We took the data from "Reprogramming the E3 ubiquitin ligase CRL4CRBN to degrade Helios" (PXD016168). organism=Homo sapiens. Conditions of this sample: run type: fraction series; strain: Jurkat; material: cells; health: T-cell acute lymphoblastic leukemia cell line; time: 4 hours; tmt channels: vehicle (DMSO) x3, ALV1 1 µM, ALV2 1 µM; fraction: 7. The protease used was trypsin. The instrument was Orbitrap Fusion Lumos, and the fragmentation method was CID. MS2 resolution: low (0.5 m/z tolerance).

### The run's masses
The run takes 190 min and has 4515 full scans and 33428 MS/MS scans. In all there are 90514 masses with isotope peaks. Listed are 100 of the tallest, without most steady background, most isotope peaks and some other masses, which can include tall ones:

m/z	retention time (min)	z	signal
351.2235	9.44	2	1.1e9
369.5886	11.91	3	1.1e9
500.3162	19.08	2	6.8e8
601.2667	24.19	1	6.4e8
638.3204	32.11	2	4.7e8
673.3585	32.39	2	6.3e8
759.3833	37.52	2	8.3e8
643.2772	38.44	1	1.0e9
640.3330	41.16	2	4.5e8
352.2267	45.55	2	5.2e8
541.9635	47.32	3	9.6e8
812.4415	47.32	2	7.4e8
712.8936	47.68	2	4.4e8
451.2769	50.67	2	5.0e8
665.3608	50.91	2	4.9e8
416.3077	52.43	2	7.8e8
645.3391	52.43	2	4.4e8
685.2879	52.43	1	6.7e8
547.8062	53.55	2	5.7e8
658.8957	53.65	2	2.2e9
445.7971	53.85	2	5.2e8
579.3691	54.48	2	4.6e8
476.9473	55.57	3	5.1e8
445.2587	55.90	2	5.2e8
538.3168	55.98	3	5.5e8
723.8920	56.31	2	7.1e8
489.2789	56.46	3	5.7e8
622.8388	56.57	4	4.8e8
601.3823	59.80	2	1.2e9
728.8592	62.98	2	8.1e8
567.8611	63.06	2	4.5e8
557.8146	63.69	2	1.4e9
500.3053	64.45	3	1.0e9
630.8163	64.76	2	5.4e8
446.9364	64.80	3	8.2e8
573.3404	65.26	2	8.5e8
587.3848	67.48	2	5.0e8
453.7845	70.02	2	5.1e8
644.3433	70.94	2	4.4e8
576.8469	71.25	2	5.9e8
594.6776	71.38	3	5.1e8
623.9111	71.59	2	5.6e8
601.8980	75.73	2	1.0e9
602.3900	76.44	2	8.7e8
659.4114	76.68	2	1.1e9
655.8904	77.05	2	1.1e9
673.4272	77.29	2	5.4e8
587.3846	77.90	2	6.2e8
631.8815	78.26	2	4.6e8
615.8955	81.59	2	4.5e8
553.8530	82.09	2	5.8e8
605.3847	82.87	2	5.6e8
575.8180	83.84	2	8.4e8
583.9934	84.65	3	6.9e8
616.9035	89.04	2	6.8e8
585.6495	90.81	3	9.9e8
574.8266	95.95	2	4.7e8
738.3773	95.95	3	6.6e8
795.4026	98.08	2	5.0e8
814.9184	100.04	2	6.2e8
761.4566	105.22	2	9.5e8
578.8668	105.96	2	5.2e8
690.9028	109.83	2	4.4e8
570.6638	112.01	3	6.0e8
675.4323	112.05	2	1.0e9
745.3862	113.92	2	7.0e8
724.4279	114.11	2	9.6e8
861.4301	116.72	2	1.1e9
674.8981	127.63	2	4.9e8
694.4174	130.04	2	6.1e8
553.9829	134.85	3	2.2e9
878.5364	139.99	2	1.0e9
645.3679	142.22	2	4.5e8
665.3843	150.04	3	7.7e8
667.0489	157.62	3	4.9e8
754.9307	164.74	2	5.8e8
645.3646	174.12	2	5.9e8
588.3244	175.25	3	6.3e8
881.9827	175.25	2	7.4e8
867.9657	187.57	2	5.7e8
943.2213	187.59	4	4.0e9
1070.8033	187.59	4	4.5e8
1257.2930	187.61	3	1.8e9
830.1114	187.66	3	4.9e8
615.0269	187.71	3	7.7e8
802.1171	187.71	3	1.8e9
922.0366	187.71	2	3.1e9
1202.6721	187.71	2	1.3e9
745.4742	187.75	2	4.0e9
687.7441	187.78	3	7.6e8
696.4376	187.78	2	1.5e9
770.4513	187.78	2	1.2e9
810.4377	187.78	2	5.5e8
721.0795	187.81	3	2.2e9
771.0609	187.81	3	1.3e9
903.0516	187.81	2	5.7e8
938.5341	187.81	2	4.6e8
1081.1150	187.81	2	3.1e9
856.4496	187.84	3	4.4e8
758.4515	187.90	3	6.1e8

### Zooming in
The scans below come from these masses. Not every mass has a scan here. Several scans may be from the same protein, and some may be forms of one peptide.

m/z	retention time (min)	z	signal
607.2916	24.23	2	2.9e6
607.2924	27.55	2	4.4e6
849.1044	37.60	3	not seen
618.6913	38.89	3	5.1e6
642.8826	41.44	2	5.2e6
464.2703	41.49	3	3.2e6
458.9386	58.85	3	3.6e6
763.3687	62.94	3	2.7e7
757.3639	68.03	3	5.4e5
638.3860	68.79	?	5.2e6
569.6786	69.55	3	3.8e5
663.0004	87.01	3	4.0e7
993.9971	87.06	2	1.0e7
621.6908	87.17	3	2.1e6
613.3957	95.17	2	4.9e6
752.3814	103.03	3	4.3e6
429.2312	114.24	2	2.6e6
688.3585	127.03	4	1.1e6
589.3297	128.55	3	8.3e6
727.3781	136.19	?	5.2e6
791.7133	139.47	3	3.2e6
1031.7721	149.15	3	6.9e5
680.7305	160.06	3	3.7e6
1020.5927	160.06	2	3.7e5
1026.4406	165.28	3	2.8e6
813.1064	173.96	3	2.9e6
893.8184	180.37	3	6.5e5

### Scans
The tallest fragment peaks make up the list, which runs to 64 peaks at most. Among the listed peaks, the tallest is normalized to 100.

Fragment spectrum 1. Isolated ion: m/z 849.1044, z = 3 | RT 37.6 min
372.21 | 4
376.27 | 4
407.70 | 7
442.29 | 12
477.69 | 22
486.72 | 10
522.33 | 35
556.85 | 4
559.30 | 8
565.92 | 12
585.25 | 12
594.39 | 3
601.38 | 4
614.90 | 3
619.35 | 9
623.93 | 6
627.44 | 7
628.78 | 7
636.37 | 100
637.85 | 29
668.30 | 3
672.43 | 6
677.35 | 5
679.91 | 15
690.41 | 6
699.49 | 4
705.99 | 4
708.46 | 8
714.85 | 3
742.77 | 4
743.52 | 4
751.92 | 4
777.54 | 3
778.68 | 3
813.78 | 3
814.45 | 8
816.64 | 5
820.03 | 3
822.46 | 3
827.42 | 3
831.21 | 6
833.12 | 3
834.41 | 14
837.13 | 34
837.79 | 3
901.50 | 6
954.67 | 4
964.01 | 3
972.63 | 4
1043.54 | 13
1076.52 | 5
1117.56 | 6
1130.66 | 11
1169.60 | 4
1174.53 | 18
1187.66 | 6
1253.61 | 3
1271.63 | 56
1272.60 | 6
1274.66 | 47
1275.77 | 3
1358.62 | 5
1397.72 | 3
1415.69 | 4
Fragment assignments: 376.27 (y1 +K[TMT6plex]); 619.35 (y4 +GGE); 690.41 (y5 +A); 777.54 (y6 +S); 834.41 (y7 +G); 1117.56 (y10 +PGE); 559.30 (y10++); 1174.53 (y11 +G); 1271.63 (y12 +P); 636.37 (y12++); 1358.62 (y13 +S); 679.91 (y13++); 1415.69 (y14 +G); 708.46 (y14++); 751.92 (y15++ +S); 372.21 (b2 +[TMT6plex]-AA); 814.45 (b8); 901.50 (b9 +S); 972.63 (b10 +A); 486.72 (b10++); 1043.54 (b11 +A); 522.33 (b11++); 1130.66 (b12 +S); 565.92 (b12++); 1187.66 (b13 +G); 594.39 (b13++); 1274.66 (b14 +S); 637.85 (b14++); 714.85 (b16++ +PG); 1253.61 (y12-H2O); 1397.72 (y14-H2O); 1169.60 (b13-H2O); 585.25 (b13-H2O++); 628.78 (b14-H2O++); 677.35 (b15-H2O++); 1076.52 (b25-H2O++); 1272.60 (y12 isotope); 1275.77 (b14 isotope)
Assignment: [TMT6plex]-AAASAAAASAASGSPGPGEGSAGGEK[TMT6plex]
ID confidence: firm, 99%
Protein: Transcription intermediary factor 1-beta (TRIM28, Q13263)

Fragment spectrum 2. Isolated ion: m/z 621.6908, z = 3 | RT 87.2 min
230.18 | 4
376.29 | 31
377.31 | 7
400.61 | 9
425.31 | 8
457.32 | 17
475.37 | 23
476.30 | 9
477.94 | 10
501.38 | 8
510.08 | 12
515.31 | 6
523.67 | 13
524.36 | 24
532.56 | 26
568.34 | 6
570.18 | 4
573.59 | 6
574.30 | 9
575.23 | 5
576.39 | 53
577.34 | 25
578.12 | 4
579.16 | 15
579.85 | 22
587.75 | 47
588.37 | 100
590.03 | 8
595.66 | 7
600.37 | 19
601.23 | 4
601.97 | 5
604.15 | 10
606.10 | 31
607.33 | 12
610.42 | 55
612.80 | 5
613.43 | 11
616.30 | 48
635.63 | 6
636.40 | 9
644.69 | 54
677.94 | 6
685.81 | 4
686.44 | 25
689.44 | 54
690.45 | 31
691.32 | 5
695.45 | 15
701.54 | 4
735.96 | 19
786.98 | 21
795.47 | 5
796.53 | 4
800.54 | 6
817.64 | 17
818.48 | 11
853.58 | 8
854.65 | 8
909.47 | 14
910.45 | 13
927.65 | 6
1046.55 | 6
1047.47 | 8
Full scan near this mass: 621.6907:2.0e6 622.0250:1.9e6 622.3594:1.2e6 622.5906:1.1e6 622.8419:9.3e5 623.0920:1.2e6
Fragment assignments: 376.29 (y1 +K[TMT6plex]); 475.37 (y2 +V); 576.39 (y3 +T); 689.44 (y4 +L); 817.64 (y5 +Q); 477.94 (y6++ +H); 795.47 (b5); 909.47 (b6 +N); 1046.55 (b7 +H); 523.67 (b7++); 587.75 (b8++ +Q); 644.69 (b9++ +L); 457.32 (y2-H2O); 800.54 (y5-NH3); 377.31 (y1 isotope); 476.30 (y2 isotope); 577.34 (y3 isotope); 690.45 (y4 isotope); 818.48 (y5 isotope)
Assignment: [TMT6plex]-YMLGTNHQLTVK[TMT6plex]
ID confidence: firm, 99%
Protein: Protein DOP1B (DOP1B, Q9Y3R5)

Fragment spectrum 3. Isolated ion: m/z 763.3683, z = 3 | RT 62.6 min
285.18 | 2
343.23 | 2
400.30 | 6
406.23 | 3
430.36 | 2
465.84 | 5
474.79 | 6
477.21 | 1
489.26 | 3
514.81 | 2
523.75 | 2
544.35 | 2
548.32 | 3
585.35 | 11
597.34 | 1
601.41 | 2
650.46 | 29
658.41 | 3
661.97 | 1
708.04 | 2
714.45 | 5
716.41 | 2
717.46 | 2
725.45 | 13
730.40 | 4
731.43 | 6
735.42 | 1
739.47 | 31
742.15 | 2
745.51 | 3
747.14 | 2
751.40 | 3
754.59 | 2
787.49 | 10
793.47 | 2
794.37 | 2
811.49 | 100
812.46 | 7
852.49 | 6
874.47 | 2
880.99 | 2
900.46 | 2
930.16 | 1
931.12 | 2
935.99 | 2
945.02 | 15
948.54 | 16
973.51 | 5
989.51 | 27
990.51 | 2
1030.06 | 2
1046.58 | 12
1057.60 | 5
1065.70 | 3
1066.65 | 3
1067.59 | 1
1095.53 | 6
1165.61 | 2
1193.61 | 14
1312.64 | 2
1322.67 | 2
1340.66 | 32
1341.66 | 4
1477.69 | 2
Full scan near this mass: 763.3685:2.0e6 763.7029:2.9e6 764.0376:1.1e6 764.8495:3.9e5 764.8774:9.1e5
Fragment assignments: 400.30 (y3 +PQR); 585.35 (y5 +GQ); 714.45 (y6 +E); 811.49 (y7 +P); 406.23 (y7++); 948.54 (y8 +H); 474.79 (y8++); 1095.53 (y9 +F); 548.32 (y9++); 650.46 (y11++ +GF); 751.40 (y13++ +SD); 973.51 (y19++); 343.23 (b1 +[TMT6plex]-L); 430.36 (b2 +S); 544.35 (b4 +GG); 601.41 (b5 +G); 658.41 (b6 +G); 787.49 (b7 +E); 874.47 (b8 +S); 989.51 (b9 +D); 1046.58 (b10 +G); 523.75 (b10++); 1193.61 (b11 +F); 1340.66 (b12 +F); 1477.69 (b13 +H); 739.47 (b13++); 852.49 (b15++ +PE); 945.02 (b17++ +GQ); 1057.60 (b19++ +PQ); 794.37 (y7-NH3); 514.81 (b10-H2O++); 1322.67 (b12-H2O); 730.40 (b13-H2O++); 812.46 (y7 isotope); 990.51 (b9 isotope); 1341.66 (b12 isotope)
Assignment: [TMT6plex]-LSGGGGESDGFFHPEGQPQR
ID confidence: firm, 99%
Protein: RNA-binding protein 33 (RBM33, Q96EV2)

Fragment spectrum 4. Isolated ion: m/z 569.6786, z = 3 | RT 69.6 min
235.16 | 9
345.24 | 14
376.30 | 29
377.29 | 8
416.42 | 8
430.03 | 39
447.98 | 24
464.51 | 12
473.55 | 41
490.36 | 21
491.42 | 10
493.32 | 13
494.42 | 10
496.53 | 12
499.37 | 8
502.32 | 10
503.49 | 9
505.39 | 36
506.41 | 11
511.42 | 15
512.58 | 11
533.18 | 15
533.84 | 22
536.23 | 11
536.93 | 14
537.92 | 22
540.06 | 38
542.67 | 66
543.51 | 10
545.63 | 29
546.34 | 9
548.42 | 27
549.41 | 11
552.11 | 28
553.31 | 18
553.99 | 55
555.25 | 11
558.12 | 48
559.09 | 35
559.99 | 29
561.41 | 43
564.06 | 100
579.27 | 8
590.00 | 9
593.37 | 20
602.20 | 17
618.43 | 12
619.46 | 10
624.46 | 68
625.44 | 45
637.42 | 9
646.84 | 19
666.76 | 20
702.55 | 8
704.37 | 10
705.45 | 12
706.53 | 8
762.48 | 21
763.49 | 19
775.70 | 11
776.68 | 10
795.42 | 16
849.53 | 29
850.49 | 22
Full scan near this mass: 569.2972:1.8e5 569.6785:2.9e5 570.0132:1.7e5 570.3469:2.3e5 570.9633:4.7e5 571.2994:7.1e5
Fragment assignments: 376.30 (y1 +K[TMT6plex]); 505.39 (y2 +E); 618.43 (y3 +I); 705.45 (y4 +S); 762.48 (y5 +G); 849.53 (y6 +S); 542.67 (y8++ +PH); 511.42 (b3 +[TMT6plex]-API); 624.46 (b4 +I); 430.03 (b6++ +PH); 473.55 (b7++ +S); 545.63 (b9++ +GS); 564.06 (prec-H2O+++); 377.29 (y1 isotope); 506.41 (y2 isotope)
Assignment: [TMT6plex]-APIIPHSGSIEK[TMT6plex]
ID confidence: firm, 99%
Protein: Zinc finger protein 830 (ZNF830, Q96NB3)

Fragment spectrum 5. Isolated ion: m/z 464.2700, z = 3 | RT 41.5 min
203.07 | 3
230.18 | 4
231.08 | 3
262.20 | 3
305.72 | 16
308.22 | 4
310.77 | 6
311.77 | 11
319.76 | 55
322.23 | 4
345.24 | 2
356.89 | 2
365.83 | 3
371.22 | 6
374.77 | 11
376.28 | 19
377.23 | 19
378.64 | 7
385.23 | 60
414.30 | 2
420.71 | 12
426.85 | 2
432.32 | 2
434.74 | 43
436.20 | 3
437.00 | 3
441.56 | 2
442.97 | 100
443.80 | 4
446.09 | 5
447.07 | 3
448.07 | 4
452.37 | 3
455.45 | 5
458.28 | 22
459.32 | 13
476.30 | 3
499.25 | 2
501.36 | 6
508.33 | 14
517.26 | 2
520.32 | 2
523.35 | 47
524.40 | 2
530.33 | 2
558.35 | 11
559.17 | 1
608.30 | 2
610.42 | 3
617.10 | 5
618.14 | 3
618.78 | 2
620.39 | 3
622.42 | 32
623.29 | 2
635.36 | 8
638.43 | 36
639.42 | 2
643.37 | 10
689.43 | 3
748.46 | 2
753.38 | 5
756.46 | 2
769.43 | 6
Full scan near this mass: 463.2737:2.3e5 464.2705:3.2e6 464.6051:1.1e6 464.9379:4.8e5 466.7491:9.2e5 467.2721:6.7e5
Fragment assignments: 376.28 (y1 +K[TMT6plex]); 523.35 (y2 +M[Oxidation]); 622.42 (y3 +V); 311.77 (y3++); 753.38 (y4 +M); 414.30 (b2 +[TMT6plex]-LA); 501.36 (b3 +S); 638.43 (b4 +H); 319.76 (b4++); 769.43 (b5 +M); 385.23 (b5++); 434.74 (b6++ +V); 508.33 (b7++ +M[Oxidation]); 620.39 (b4-H2O); 458.28 (prec-H2O+++); 524.40 (y2 isotope); 623.29 (y3 isotope); 639.42 (b4 isotope)
Assignment: [TMT6plex]-LASHMVM[Oxidation]K[TMT6plex]
ID confidence: firm, 99%
Protein: Apolipoprotein L2 (APOL2, Q9BQE5)

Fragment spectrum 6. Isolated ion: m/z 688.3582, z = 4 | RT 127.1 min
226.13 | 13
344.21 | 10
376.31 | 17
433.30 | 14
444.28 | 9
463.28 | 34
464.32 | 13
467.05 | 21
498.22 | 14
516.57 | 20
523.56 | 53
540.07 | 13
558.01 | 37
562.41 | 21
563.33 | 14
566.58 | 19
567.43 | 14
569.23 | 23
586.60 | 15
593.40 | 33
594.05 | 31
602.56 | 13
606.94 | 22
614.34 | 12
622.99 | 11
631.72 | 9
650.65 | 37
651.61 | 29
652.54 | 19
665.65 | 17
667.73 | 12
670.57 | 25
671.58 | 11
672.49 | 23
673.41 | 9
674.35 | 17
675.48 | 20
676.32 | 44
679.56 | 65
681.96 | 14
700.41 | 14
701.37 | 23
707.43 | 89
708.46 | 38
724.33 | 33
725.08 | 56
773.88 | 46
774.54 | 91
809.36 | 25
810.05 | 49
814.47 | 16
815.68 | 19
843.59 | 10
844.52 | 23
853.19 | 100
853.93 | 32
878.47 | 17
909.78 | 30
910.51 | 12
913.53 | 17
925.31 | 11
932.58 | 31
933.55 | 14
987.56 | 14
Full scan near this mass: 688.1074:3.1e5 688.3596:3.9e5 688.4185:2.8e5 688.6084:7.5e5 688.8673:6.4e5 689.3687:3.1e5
Fragment assignments: 376.31 (y1 +K[TMT6plex]); 724.33 (y11++); 773.88 (y12++ +V); 809.36 (y13++ +A); 853.19 (y14++ +S); 569.23 (y14+++); 909.78 (y15++ +L); 606.94 (y15+++); 681.96 (y17+++ +PQ); 707.43 (b5); 932.58 (b7 +PQ); 708.46 (b5 isotope); 933.55 (b7 isotope)
Assignment: [TMT6plex]-TGVGYPQLSAVM[Oxidation]EC[Carbamidomethyl]ADAAHGLK[TMT6plex] selected as M+1
ID confidence: good, 90%
Protein: GMP reductase 2 (GMPR2, Q9P2T1)

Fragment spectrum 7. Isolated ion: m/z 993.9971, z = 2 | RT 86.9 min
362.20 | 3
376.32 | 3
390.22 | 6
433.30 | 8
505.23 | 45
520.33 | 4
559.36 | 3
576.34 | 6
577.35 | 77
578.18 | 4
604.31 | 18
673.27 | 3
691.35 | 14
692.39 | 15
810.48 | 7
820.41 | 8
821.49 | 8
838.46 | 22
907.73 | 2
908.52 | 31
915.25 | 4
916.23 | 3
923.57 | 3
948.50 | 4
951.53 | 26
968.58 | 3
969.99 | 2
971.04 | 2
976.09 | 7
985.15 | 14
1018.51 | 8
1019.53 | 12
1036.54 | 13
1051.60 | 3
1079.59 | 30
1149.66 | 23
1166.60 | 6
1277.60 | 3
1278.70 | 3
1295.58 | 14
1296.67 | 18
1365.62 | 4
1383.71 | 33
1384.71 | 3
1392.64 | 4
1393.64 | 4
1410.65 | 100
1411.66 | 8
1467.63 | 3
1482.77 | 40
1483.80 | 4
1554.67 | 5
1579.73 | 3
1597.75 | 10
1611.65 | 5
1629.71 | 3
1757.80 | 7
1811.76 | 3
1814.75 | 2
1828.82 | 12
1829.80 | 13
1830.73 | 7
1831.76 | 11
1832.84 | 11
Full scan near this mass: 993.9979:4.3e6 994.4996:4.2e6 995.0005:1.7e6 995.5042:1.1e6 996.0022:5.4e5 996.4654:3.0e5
Fragment assignments: 376.32 (y1 +K[TMT6plex]); 433.30 (y2 +G); 520.33 (y3 +S); 577.35 (y4 +G); 692.39 (y5 +D); 908.52 (y7 +SE); 1036.54 (y8 +Q); 1149.66 (y9 +L); 1296.67 (y10 +F); 1383.71 (y11 +S); 1482.77 (y12 +V); 1597.75 (y13 +D); 390.22 (b1 +[TMT6plex]-C[Carbamidomethyl]); 505.23 (b2 +D); 604.31 (b3 +V); 691.35 (b4 +S); 838.46 (b5 +F); 951.53 (b6 +L); 1079.59 (b7 +Q); 1166.60 (b8 +S); 1295.58 (b9 +E); 1410.65 (b10 +D); 1467.63 (b11 +G); 1554.67 (b12 +S); 1611.65 (b13 +G); 559.36 (y4-H2O); 1018.51 (y8-H2O); 1019.53 (y8-NH3); 1365.62 (y11-H2O); 1579.73 (y13-H2O); 673.27 (b4-H2O); 820.41 (b5-H2O); 1277.60 (b9-H2O); 1392.64 (b10-H2O); 362.20 (a1); 576.34 (a3); 810.48 (a5); 923.57 (a6); 1051.60 (a7); 985.15 (prec-H2O++); 578.18 (y4 isotope); 1384.71 (y11 isotope); 1411.66 (b10 isotope); 1483.80 (y12 isotope)
Assignment: [TMT6plex]-C[Carbamidomethyl]DVSFLQSEDGSGK[TMT6plex]
ID confidence: firm, 99%
Protein: Hexokinase-2 (HK2, P52789)

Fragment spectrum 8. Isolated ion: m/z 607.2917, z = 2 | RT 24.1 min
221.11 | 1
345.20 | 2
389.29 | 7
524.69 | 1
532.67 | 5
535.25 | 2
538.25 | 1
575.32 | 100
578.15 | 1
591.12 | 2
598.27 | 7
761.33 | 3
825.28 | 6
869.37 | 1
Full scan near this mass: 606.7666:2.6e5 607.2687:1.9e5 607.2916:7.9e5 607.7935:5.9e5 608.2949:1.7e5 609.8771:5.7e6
Fragment assignments: 389.29 (y3 +LTR); 345.20 (b1 +[TMT6plex]-D); 825.28 (b5); 598.27 (prec-H2O++)
Assignment: [TMT6plex]-DMM[Oxidation]SDLTR
ID confidence: tentative, 50%
Lower-ranked matches: [TMT6plex]-DM[Oxidation]MSDLTR, tentative, 40%
The peaks do not settle the modification site.
Protein: Engulfment and cell motility protein 1 (ELMO1, Q92556)

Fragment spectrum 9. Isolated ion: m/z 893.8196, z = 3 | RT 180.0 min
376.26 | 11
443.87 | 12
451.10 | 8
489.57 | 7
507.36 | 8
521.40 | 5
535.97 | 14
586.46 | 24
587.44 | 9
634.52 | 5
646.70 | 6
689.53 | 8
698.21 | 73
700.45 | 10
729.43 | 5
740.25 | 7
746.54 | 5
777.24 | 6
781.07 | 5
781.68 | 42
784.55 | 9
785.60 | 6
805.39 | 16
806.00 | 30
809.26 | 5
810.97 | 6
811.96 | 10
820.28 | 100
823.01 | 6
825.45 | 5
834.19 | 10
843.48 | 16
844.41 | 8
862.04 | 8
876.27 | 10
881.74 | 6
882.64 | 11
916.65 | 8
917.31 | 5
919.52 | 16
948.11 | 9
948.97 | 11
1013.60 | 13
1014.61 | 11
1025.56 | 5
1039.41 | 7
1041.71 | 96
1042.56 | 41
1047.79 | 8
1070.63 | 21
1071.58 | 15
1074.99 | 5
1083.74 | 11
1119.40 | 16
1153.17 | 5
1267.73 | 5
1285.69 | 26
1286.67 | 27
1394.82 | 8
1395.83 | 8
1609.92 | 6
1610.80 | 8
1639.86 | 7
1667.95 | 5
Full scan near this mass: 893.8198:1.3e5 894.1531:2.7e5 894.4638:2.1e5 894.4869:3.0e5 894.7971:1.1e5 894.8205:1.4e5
Fragment assignments: 376.26 (y1 +K[TMT6plex]); 586.46 (y3 +PL); 700.45 (y4 +N); 916.65 (y6 +SE); 1013.60 (y7 +P); 507.36 (y7++); 1070.63 (y8 +G); 535.97 (y8++); 1394.82 (y11 +PNL); 698.21 (y11++); 820.28 (y13++ +PF); 729.43 (b5); 843.48 (b6 +N); 1041.71 (b8 +PT); 1285.69 (b10 +PF); 1609.92 (b13 +PNL); 805.39 (b13++); 834.19 (b14++ +G); 882.64 (b15++ +P); 1047.79 (b18++ +SEN); 810.97 (y13-H2O++); 1267.73 (b10-H2O); 634.52 (b10-H2O++); 587.44 (y3 isotope); 844.41 (b6 isotope); 1042.56 (b8 isotope); 1071.58 (y8 isotope); 1395.83 (y11 isotope)
Assignment: [TMT6plex]-SPSLDNPTPFPNLGPSENPLK[TMT6plex]
ID confidence: firm, 99%
Protein: Interferon regulatory factor 3 (IRF3, Q14653)

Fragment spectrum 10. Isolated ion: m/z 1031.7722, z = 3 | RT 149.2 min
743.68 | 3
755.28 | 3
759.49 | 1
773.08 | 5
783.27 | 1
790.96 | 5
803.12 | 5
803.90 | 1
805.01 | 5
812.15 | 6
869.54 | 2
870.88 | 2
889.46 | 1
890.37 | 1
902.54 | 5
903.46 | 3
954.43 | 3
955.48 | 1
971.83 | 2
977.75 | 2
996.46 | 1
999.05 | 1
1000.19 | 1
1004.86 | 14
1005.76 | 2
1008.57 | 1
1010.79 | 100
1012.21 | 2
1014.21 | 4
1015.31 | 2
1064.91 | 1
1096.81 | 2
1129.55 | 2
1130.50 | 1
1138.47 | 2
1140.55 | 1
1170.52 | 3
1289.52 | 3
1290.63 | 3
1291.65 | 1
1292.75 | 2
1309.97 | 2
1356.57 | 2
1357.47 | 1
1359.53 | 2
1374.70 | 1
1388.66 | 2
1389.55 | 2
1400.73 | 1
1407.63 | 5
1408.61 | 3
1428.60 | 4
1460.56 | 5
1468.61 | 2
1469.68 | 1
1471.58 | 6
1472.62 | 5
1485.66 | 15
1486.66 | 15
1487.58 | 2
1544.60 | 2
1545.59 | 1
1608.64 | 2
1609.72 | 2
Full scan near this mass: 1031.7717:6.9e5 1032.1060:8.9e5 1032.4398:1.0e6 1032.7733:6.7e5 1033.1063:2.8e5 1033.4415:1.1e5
Fragment assignments: 755.28 (y6); 1129.55 (y9 +NLF); 1289.52 (y10 +C[Carbamidomethyl]); 1388.66 (y11 +V); 1485.66 (y12 +P); 869.54 (y14++ +DH); 954.43 (b6); 1471.58 (b10); 1608.64 (b11 +H); 805.01 (b11++); 1468.61 (y12-NH3); 955.48 (b6 isotope); 1130.50 (y9 isotope); 1389.55 (y11 isotope); 1469.68 (y12-NH3 isotope); 1472.62 (b10 isotope); 1486.66 (y12 isotope)
Assignment: [TMT6plex]-M[Oxidation]VC[Carbamidomethyl]C[Carbamidomethyl]SAWSEDHPVC[Carbamidomethyl]NLFTC[Carbamidomethyl]GFDR
ID confidence: firm, 99%
Protein: WD repeat-containing protein 37 (WDR37, Q9Y2I8)

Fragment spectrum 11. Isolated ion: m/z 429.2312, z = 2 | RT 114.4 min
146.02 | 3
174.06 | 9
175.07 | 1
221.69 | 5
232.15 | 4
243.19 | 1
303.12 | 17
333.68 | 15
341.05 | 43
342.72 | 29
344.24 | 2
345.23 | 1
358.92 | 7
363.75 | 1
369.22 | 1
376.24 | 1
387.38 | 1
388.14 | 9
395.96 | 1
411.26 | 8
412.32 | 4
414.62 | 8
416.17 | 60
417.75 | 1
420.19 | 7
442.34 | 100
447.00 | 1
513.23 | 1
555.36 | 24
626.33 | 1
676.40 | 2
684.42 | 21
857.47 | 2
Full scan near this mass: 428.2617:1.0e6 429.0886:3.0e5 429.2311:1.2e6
Fragment assignments: 232.15 (y2 +GR); 442.34 (y4 +PL); 221.69 (y4++); 555.36 (y5 +L); 684.42 (y6 +E); 342.72 (y6++); 174.06 (b1 +[Acetyl]-M); 303.12 (b2 +E); 416.17 (b3 +L); 513.23 (b4 +P); 626.33 (b5 +L); 333.68 (y6-H2O++); 146.02 (a1); 388.14 (a3); 420.19 (prec-H2O++)
Assignment: [Acetyl]-MELPLGR
ID confidence: firm, 99%
Protein: F-box/WD repeat-containing protein 9 (FBXW9, Q5XUX1)

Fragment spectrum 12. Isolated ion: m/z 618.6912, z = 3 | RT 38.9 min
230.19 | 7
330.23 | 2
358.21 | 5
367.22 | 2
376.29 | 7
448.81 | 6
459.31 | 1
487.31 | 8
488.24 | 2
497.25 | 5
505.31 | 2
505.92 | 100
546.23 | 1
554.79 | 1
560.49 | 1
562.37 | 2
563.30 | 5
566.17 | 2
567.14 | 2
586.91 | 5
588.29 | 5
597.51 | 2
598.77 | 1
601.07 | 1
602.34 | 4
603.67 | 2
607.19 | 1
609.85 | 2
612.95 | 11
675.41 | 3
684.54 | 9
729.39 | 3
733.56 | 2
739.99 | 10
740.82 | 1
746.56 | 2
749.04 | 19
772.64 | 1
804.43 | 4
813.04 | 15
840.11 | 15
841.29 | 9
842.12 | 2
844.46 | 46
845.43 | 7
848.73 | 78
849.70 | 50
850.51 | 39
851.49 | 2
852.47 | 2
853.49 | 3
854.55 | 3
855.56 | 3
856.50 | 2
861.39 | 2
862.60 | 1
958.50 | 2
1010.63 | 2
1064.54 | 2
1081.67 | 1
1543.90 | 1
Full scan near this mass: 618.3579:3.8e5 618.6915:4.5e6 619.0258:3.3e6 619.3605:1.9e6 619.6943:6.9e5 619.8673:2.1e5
Fragment assignments: 376.29 (y1 +K[TMT6plex]); 733.56 (y2 +K[TMT6plex]); 367.22 (y2++); 448.81 (y3++ +Y); 1010.63 (y4 +N); 505.92 (y4++); 563.30 (y5++ +D); 684.54 (y7++ +EI); 749.04 (y8++ +E); 358.21 (b1 +[TMT6plex]-Q); 487.31 (b2 +E); 729.39 (b4 +EI); 844.46 (b5 +D); 958.50 (b6 +N); 675.41 (y7-H2O++); 330.23 (a1); 588.29 (a3); 739.99 (b8++ or y8-H2O++); 612.95 (prec-H2O+++); 488.24 (b2 isotope); 845.43 (b5 isotope)
Assignment: [TMT6plex]-QEEIDNYK[TMT6plex]K[TMT6plex]
ID confidence: firm, 99%
Protein: ELKS/Rab6-interacting/CAST family member 1 (ERC1, Q8IUD2)

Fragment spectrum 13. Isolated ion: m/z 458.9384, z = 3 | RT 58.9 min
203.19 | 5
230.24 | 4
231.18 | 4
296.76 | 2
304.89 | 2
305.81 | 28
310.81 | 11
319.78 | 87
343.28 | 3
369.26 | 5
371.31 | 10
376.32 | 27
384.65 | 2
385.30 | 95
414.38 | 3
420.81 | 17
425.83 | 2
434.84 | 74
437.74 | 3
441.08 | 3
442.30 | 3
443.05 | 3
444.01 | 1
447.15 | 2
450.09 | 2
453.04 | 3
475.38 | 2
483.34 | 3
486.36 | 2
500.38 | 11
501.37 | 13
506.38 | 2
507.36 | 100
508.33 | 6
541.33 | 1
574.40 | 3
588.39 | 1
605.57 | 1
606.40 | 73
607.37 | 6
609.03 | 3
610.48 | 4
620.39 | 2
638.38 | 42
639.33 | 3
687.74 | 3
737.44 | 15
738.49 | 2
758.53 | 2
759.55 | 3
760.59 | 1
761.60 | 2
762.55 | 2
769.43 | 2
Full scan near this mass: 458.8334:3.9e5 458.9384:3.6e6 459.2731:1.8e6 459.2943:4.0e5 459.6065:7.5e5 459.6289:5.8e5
Compared with scan 5, this peptide measures about 15.99 Da lighter. Recurring here: scan 5's b2, b3, b4, b4++, b5, b5++, b6++ and y1. Moved by the same mass, divided by the ion's charge: scan 5's b7++ to 500.38, y2 to 507.36, y3 to 606.40, y4 to 737.44.
Fragment assignments: 376.32 (y1 +K[TMT6plex]); 507.36 (y2 +M); 606.40 (y3 +V); 737.44 (y4 +M); 369.26 (y4++); 437.74 (y5++ +H); 343.28 (b1 +[TMT6plex]-L); 414.38 (b2 +A); 501.37 (b3 +S); 638.38 (b4 +H); 319.78 (b4++); 769.43 (b5 +M); 385.30 (b5++); 434.84 (b6++ +V); 500.38 (b7++ +M); 483.34 (b3-H2O); 620.39 (b4-H2O); 310.81 (b4-H2O++); 508.33 (y2 isotope); 607.37 (y3 isotope); 639.33 (b4 isotope); 738.49 (y4 isotope)
Assignment: [TMT6plex]-LASHMVMK[TMT6plex]
ID confidence: firm, 99%
Protein: Apolipoprotein L2 (APOL2, Q9BQE5)

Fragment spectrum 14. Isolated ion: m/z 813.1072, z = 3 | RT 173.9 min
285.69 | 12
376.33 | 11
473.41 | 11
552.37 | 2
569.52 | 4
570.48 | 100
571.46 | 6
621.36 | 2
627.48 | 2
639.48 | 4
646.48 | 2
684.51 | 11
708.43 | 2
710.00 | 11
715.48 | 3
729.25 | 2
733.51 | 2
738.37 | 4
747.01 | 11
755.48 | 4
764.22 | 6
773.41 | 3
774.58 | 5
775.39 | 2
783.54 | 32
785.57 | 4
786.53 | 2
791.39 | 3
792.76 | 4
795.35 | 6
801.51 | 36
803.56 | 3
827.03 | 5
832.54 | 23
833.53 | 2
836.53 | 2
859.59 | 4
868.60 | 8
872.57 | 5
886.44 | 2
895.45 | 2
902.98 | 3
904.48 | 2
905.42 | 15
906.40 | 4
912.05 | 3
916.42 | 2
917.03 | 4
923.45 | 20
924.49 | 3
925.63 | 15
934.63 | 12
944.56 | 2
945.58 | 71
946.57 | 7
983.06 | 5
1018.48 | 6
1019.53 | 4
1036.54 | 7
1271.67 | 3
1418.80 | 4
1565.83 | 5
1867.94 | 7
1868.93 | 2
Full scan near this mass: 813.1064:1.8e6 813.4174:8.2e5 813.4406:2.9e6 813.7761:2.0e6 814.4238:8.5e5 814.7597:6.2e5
Fragment assignments: 376.33 (y1 +K[TMT6plex]); 473.41 (y2 +P); 570.48 (y3 +P); 285.69 (y3++); 684.51 (y4 +N); 785.57 (y5 +T); 872.57 (y6 +S); 747.01 (y11++); 803.56 (y12++ +L); 646.48 (b4); 733.51 (b5 +S); 832.54 (b6 +V); 945.58 (b7 +L); 1271.67 (b10 +PND); 1418.80 (b11 +F); 710.00 (b11++); 1565.83 (b12 +F); 783.54 (b12++); 827.03 (b13++ +S); 1867.94 (b15 +TN); 934.63 (b15++); 983.06 (b16++ +P); 552.37 (y3-H2O); 715.48 (b5-H2O); 774.58 (b12-H2O++); 868.60 (b14-H2O++); 925.63 (b15-H2O++); 571.46 (y3 isotope); 786.53 (y5 isotope); 833.53 (b6 isotope); 946.57 (b7 isotope); 1868.93 (b15 isotope)
Assignment: [TMT6plex]-EVTSSVLPNDFFSTNPPK[TMT6plex]
ID confidence: firm, 99%
Protein: Zinc finger protein 830 (ZNF830, Q96NB3)

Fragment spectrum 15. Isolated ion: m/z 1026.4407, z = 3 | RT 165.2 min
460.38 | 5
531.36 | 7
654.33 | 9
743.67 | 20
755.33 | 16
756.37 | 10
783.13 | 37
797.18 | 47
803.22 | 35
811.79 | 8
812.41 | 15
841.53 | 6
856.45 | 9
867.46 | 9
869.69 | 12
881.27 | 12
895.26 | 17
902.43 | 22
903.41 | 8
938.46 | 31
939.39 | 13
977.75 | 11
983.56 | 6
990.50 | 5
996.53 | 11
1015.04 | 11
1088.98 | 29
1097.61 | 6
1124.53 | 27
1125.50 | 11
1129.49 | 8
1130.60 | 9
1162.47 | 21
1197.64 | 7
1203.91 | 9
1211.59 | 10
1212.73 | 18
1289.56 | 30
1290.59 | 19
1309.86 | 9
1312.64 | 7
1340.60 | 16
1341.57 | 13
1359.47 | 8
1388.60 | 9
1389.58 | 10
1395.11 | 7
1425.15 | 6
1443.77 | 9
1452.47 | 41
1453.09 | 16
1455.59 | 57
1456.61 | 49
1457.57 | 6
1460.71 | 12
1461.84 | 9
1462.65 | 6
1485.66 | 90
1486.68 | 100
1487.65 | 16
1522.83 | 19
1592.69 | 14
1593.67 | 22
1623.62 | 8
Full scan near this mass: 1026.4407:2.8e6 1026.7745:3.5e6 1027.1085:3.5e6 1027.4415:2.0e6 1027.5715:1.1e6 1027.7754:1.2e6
Against scan 10, the neutral mass is about 15.99 Da lighter. Recurring here: scan 10's y6, y9, y10, y11, y12 and y14++. Shifted by that mass, divided by the ion's charge: scan 10's b6 to 938.46, b10 to 1455.59, b11 to 1592.69, b11++ to 797.18.
Fragment assignments: 654.33 (y5); 755.33 (y6 +T); 902.43 (y7 +F); 1129.49 (y9 +NL); 1289.56 (y10 +C[Carbamidomethyl]); 1388.60 (y11 +V); 1485.66 (y12 +P); 743.67 (y12++); 811.79 (y13++ +H); 869.69 (y14++ +D); 977.75 (y16++ +SE); 1309.86 (y21++); 1359.47 (y22++ +V); 460.38 (b2 +[TMT6plex]-MV); 867.46 (b5 +C[Carbamidomethyl]C[Carbamidomethyl]S); 938.46 (b6 +A); 1124.53 (b7 +W); 1211.59 (b8 +S); 1340.60 (b9 +E); 1455.59 (b10 +D); 1592.69 (b11 +H); 797.18 (b11++); 895.26 (b13++ +PV); 1162.47 (b17++); 1212.73 (b18++ +T); 1452.47 (b22++); 756.37 (y6 isotope); 903.41 (y7 isotope); 939.39 (b6 isotope); 1125.50 (b7 isotope); 1290.59 (y10 isotope); 1341.57 (b9 isotope); 1389.58 (y11 isotope); 1456.61 (b10 isotope); 1486.68 (y12 isotope)
Assignment: [TMT6plex]-MVC[Carbamidomethyl]C[Carbamidomethyl]SAWSEDHPVC[Carbamidomethyl]NLFTC[Carbamidomethyl]GFDR
ID confidence: firm, 99%
Protein: WD repeat-containing protein 37 (WDR37, Q9Y2I8)

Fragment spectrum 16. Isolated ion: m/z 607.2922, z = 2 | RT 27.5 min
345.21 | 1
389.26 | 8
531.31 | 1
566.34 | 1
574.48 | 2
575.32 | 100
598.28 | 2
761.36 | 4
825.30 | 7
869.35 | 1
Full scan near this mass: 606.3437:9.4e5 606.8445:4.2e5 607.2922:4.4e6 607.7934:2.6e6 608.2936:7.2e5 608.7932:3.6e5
Fragment assignments: 389.26 (y3 +LTR); 345.21 (b1 +[TMT6plex]-D); 825.30 (b5); 598.28 (prec-H2O++)
Assignment: [TMT6plex]-DMM[Oxidation]SDLTR
ID confidence: tentative, 50%
Lower-ranked matches: [TMT6plex]-DM[Oxidation]MSDLTR, tentative, 40%
The peaks do not settle the modification site.
Protein: Engulfment and cell motility protein 1 (ELMO1, Q92556)

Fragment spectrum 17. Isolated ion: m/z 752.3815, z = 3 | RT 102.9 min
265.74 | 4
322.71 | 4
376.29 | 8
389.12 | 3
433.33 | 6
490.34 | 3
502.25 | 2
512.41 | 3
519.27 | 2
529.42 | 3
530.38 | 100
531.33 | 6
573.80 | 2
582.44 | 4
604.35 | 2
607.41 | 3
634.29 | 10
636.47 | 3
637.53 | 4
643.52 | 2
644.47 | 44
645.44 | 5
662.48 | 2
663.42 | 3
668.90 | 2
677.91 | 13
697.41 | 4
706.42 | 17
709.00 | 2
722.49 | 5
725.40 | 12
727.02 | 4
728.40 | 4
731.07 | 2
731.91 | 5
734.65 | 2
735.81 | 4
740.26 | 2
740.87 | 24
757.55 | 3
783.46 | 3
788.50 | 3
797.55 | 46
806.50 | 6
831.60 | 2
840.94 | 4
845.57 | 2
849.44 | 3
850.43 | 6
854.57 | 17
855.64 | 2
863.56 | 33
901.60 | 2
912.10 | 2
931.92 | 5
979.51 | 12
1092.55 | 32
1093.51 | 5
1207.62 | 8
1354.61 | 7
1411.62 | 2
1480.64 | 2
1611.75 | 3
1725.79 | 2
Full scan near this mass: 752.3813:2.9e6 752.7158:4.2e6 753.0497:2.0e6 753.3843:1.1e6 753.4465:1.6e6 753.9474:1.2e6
Fragment assignments: 376.29 (y1 +K[TMT6plex]); 433.33 (y2 +G); 530.38 (y3 +P); 265.74 (y3++); 644.47 (y4 +N); 322.71 (y4++); 757.55 (y5 +L); 901.60 (y7 +GS); 582.44 (y9++ +DM[Oxidation]); 607.41 (b3 +[TMT6plex]-TEF); 722.49 (b4 +D); 850.43 (b5 +Q); 979.51 (b6 +E); 1092.55 (b7 +I); 1207.62 (b8 +D); 604.35 (b8++); 1354.61 (b9 +M[Oxidation]); 677.91 (b9++); 1411.62 (b10 +G); 706.42 (b10++); 1611.75 (b12 +SL); 806.50 (b12++); 1725.79 (b13 +N); 863.56 (b13++); 912.10 (b14++ +P); 512.41 (y3-H2O); 668.90 (b9-H2O++); 697.41 (b10-H2O++); 1480.64 (b11-H2O); 740.87 (b11-H2O++); 797.55 (b12-H2O++); 854.57 (b13-H2O++); 531.33 (y3 isotope); 645.44 (y4 isotope); 1093.51 (b7 isotope)
Assignment: [TMT6plex]-TEFDQEIDM[Oxidation]GSLNPGK[TMT6plex]
ID confidence: firm, 99%
Protein: Hexokinase-2 (HK2, P52789)

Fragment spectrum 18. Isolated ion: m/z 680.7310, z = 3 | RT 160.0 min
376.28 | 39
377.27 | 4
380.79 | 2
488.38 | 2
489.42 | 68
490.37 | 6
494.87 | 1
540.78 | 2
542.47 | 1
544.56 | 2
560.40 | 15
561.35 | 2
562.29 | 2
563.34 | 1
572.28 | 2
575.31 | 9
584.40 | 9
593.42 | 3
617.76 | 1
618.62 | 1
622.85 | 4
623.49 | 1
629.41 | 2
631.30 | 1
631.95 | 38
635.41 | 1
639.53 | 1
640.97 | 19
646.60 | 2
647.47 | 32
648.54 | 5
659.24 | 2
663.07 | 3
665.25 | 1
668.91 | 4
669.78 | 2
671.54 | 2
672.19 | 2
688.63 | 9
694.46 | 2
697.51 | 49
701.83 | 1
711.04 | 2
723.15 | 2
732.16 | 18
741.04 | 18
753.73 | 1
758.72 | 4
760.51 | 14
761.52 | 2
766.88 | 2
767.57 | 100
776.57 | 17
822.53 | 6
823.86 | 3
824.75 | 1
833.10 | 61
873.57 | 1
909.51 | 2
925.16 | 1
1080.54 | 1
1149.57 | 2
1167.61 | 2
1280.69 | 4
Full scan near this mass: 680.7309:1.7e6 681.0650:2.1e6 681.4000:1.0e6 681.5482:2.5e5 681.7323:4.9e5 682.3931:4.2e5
Fragment assignments: 376.28 (y1 +K[TMT6plex]); 489.42 (y2 +I); 560.40 (y3 +A); 647.47 (y4 +S); 760.51 (y5 +I); 593.42 (b3 +[TMT6plex]-LSY); 694.46 (b4 +T); 822.53 (b5 +Q); 1080.54 (b8 +SGN); 540.78 (b8++); 1167.61 (b9 +S); 584.40 (b9++); 1280.69 (b10 +L); 640.97 (b10++); 697.51 (b11++ +I); 741.04 (b12++ +S); 776.57 (b13++ +A); 833.10 (b14++ +I); 1149.57 (b9-H2O); 631.95 (b10-H2O++); 688.63 (b11-H2O++); 732.16 (b12-H2O++); 767.57 (b13-H2O++); 575.31 (b3-H2O or b9-H2O++); 377.27 (y1 isotope); 490.37 (y2 isotope); 561.35 (y3 isotope); 648.54 (y4 isotope); 761.52 (y5 isotope)
Assignment: [TMT6plex]-LSYTQSGNSLISAIK[TMT6plex]
ID confidence: firm, 99%
Protein: Protein DOP1B (DOP1B, Q9Y3R5)

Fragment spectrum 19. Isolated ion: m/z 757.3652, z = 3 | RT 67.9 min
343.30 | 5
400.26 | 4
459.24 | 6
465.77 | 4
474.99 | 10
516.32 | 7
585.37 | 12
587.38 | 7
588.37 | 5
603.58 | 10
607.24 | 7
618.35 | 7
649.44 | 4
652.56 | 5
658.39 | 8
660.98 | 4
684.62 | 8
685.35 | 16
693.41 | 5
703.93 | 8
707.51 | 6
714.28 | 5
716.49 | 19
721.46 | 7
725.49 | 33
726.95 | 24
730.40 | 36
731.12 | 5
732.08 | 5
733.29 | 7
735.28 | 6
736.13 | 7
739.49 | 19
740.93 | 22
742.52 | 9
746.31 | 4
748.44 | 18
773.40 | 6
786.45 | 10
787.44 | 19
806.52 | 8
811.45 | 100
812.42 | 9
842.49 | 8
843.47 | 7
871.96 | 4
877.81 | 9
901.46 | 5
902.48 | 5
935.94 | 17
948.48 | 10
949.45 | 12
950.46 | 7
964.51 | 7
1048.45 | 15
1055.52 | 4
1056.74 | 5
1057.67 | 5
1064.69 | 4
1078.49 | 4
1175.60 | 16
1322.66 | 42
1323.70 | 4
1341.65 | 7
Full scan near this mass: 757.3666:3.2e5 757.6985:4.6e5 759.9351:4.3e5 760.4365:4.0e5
Relative to scan 3, this peptide measures about 18.01 Da lighter. The peaks in common include scan 3's b6, b7, y3, y5, y6, y7, y8 and y8++. Shifted by that mass, divided by the ion's charge: that scan's b11 to 1175.60, b12 to 1322.66, b13++ to 730.40, b17++ to 935.94, b19++ to 1048.45.
Fragment assignments: 400.26 (y3 +PQR); 585.37 (y5 +GQ); 714.28 (y6 +E); 811.45 (y7 +P); 948.48 (y8 +H); 474.99 (y8++); 742.52 (y13++); 964.51 (y19++); 343.30 (b1 +[TMT6plex]-L); 658.39 (b6); 787.44 (b7 +E); 1175.60 (b11); 1322.66 (b12 +F); 730.40 (b13++ +H); 871.96 (b16++ +PEG); 935.94 (b17++ +Q); 1048.45 (b19++ +PQ); 1078.49 (y9-NH3); 812.42 (y7 isotope); 1323.70 (b12 isotope)
Assignment: [TMT6plex]-LSGGGGES[Dehydrated]DGFFHPEGQPQR
ID confidence: tentative, 50%
Lower-ranked matches: [TMT6plex]-LSGGGGESD[Dehydrated]GFFHPEGQPQR, speculative, 35%
The peaks do not settle the modification site.
Protein: RNA-binding protein 33 (RBM33, Q96EV2)

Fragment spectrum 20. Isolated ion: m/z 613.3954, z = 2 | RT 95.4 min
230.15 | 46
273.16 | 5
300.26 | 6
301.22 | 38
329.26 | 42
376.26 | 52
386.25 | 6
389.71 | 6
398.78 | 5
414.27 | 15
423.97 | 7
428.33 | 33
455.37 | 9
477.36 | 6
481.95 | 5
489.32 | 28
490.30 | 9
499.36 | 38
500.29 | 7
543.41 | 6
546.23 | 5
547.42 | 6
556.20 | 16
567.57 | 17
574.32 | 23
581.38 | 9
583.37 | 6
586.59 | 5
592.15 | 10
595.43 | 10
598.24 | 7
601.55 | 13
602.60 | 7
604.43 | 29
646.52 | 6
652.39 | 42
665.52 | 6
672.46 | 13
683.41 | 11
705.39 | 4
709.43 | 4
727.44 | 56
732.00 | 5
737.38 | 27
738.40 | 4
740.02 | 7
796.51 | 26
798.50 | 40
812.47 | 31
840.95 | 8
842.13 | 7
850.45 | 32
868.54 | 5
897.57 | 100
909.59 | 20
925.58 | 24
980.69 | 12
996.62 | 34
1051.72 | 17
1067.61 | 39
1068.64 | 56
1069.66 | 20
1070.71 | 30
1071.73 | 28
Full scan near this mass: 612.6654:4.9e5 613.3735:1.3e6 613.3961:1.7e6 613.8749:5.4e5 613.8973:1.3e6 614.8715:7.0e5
Fragment assignments: 543.41 (y5); 727.44 (y7 +PS); 798.50 (y8 +A); 897.57 (y9 +V); 329.26 (b1 +[TMT6plex]-V); 428.33 (b2 +V); 499.36 (b3 +A); 683.41 (b5 +PS); 796.51 (b6 +I); 909.59 (b7 +I); 980.69 (b8 +A); 1051.72 (b9 +A); 300.26 (y3-NH3); 709.43 (y7-H2O); 665.52 (b5-H2O); 301.22 (a1); 604.43 (prec-H2O++); 500.29 (b3 isotope)
Assignment: [TMT6plex]-VVAPSIIAAR
ID confidence: firm, 99%
Protein: Nuclear envelope phosphatase-regulatory subunit 1 (CNEP1R1, Q8N9A8)

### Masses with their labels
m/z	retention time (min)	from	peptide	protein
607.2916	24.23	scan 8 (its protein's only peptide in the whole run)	[TMT6plex]-DMM[Oxidation]SDLTR (site uncertain)	ELMO1 (rests on one peptide)
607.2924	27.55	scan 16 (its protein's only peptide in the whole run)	[TMT6plex]-DMM[Oxidation]SDLTR (site uncertain)	ELMO1 (rests on one peptide)
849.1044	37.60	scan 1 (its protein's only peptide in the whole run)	[TMT6plex]-AAASAAAASAASGSPGPGEGSAGGEK[TMT6plex]	TRIM28 (rests on one peptide)
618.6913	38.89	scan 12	[TMT6plex]-QEEIDNYK[TMT6plex]K[TMT6plex]	ERC1
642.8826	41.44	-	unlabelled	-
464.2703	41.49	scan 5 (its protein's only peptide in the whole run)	[TMT6plex]-LASHMVM[Oxidation]K[TMT6plex]	APOL2 (rests on one peptide)
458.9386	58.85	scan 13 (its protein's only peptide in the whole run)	[TMT6plex]-LASHMVMK[TMT6plex]	APOL2 (rests on one peptide)
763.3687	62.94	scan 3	[TMT6plex]-LSGGGGESDGFFHPEGQPQR	RBM33
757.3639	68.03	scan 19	[TMT6plex]-LSGGGGES[Dehydrated]DGFFHPEGQPQR (site uncertain)	RBM33
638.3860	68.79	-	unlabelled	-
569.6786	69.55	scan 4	[TMT6plex]-APIIPHSGSIEK[TMT6plex]	ZNF830
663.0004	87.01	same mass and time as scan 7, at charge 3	[TMT6plex]-C[Carbamidomethyl]DVSFLQSEDGSGK[TMT6plex]	HK2
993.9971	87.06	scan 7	[TMT6plex]-C[Carbamidomethyl]DVSFLQSEDGSGK[TMT6plex]	HK2
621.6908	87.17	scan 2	[TMT6plex]-YMLGTNHQLTVK[TMT6plex]	DOP1B
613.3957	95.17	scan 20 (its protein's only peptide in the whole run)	[TMT6plex]-VVAPSIIAAR	CNEP1R1 (rests on one peptide)
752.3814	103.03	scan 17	[TMT6plex]-TEFDQEIDM[Oxidation]GSLNPGK[TMT6plex]	HK2
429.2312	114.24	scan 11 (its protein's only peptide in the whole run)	[Acetyl]-MELPLGR	FBXW9 (rests on one peptide)
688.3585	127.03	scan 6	[TMT6plex]-TGVGYPQLSAVM[Oxidation]EC[Carbamidomethyl]ADAAHGLK[TMT6plex] selected as M+1	GMPR2
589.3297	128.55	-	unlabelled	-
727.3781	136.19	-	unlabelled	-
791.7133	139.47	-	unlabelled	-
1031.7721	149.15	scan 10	[TMT6plex]-M[Oxidation]VC[Carbamidomethyl]C[Carbamidomethyl]SAWSEDHPVC[Carbamidomethyl]NLFTC[Carbamidomethyl]GFDR	WDR37
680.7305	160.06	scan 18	[TMT6plex]-LSYTQSGNSLISAIK[TMT6plex]	DOP1B
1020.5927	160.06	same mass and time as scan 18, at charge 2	[TMT6plex]-LSYTQSGNSLISAIK[TMT6plex]	DOP1B
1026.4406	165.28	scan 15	[TMT6plex]-MVC[Carbamidomethyl]C[Carbamidomethyl]SAWSEDHPVC[Carbamidomethyl]NLFTC[Carbamidomethyl]GFDR	WDR37
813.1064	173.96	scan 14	[TMT6plex]-EVTSSVLPNDFFSTNPPK[TMT6plex]	ZNF830
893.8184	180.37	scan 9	[TMT6plex]-SPSLDNPTPFPNLGPSENPLK[TMT6plex]	IRF3

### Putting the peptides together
- Scans 2 and 18: 2 peptides of Protein DOP1B (DOP1B, Q9Y3R5). These scans cover residues 218-229 and 406-420 of its 2298 residues.
- Scans 4 and 14: 2 peptides of Zinc finger protein 830 (ZNF830, Q96NB3). These scans cover residues 199-228 of its 372 residues.
- Scans 7 and 17: 2 peptides of Hexokinase-2 (HK2, P52789). These scans cover residues 275-290 and 886-899 of its 917 residues.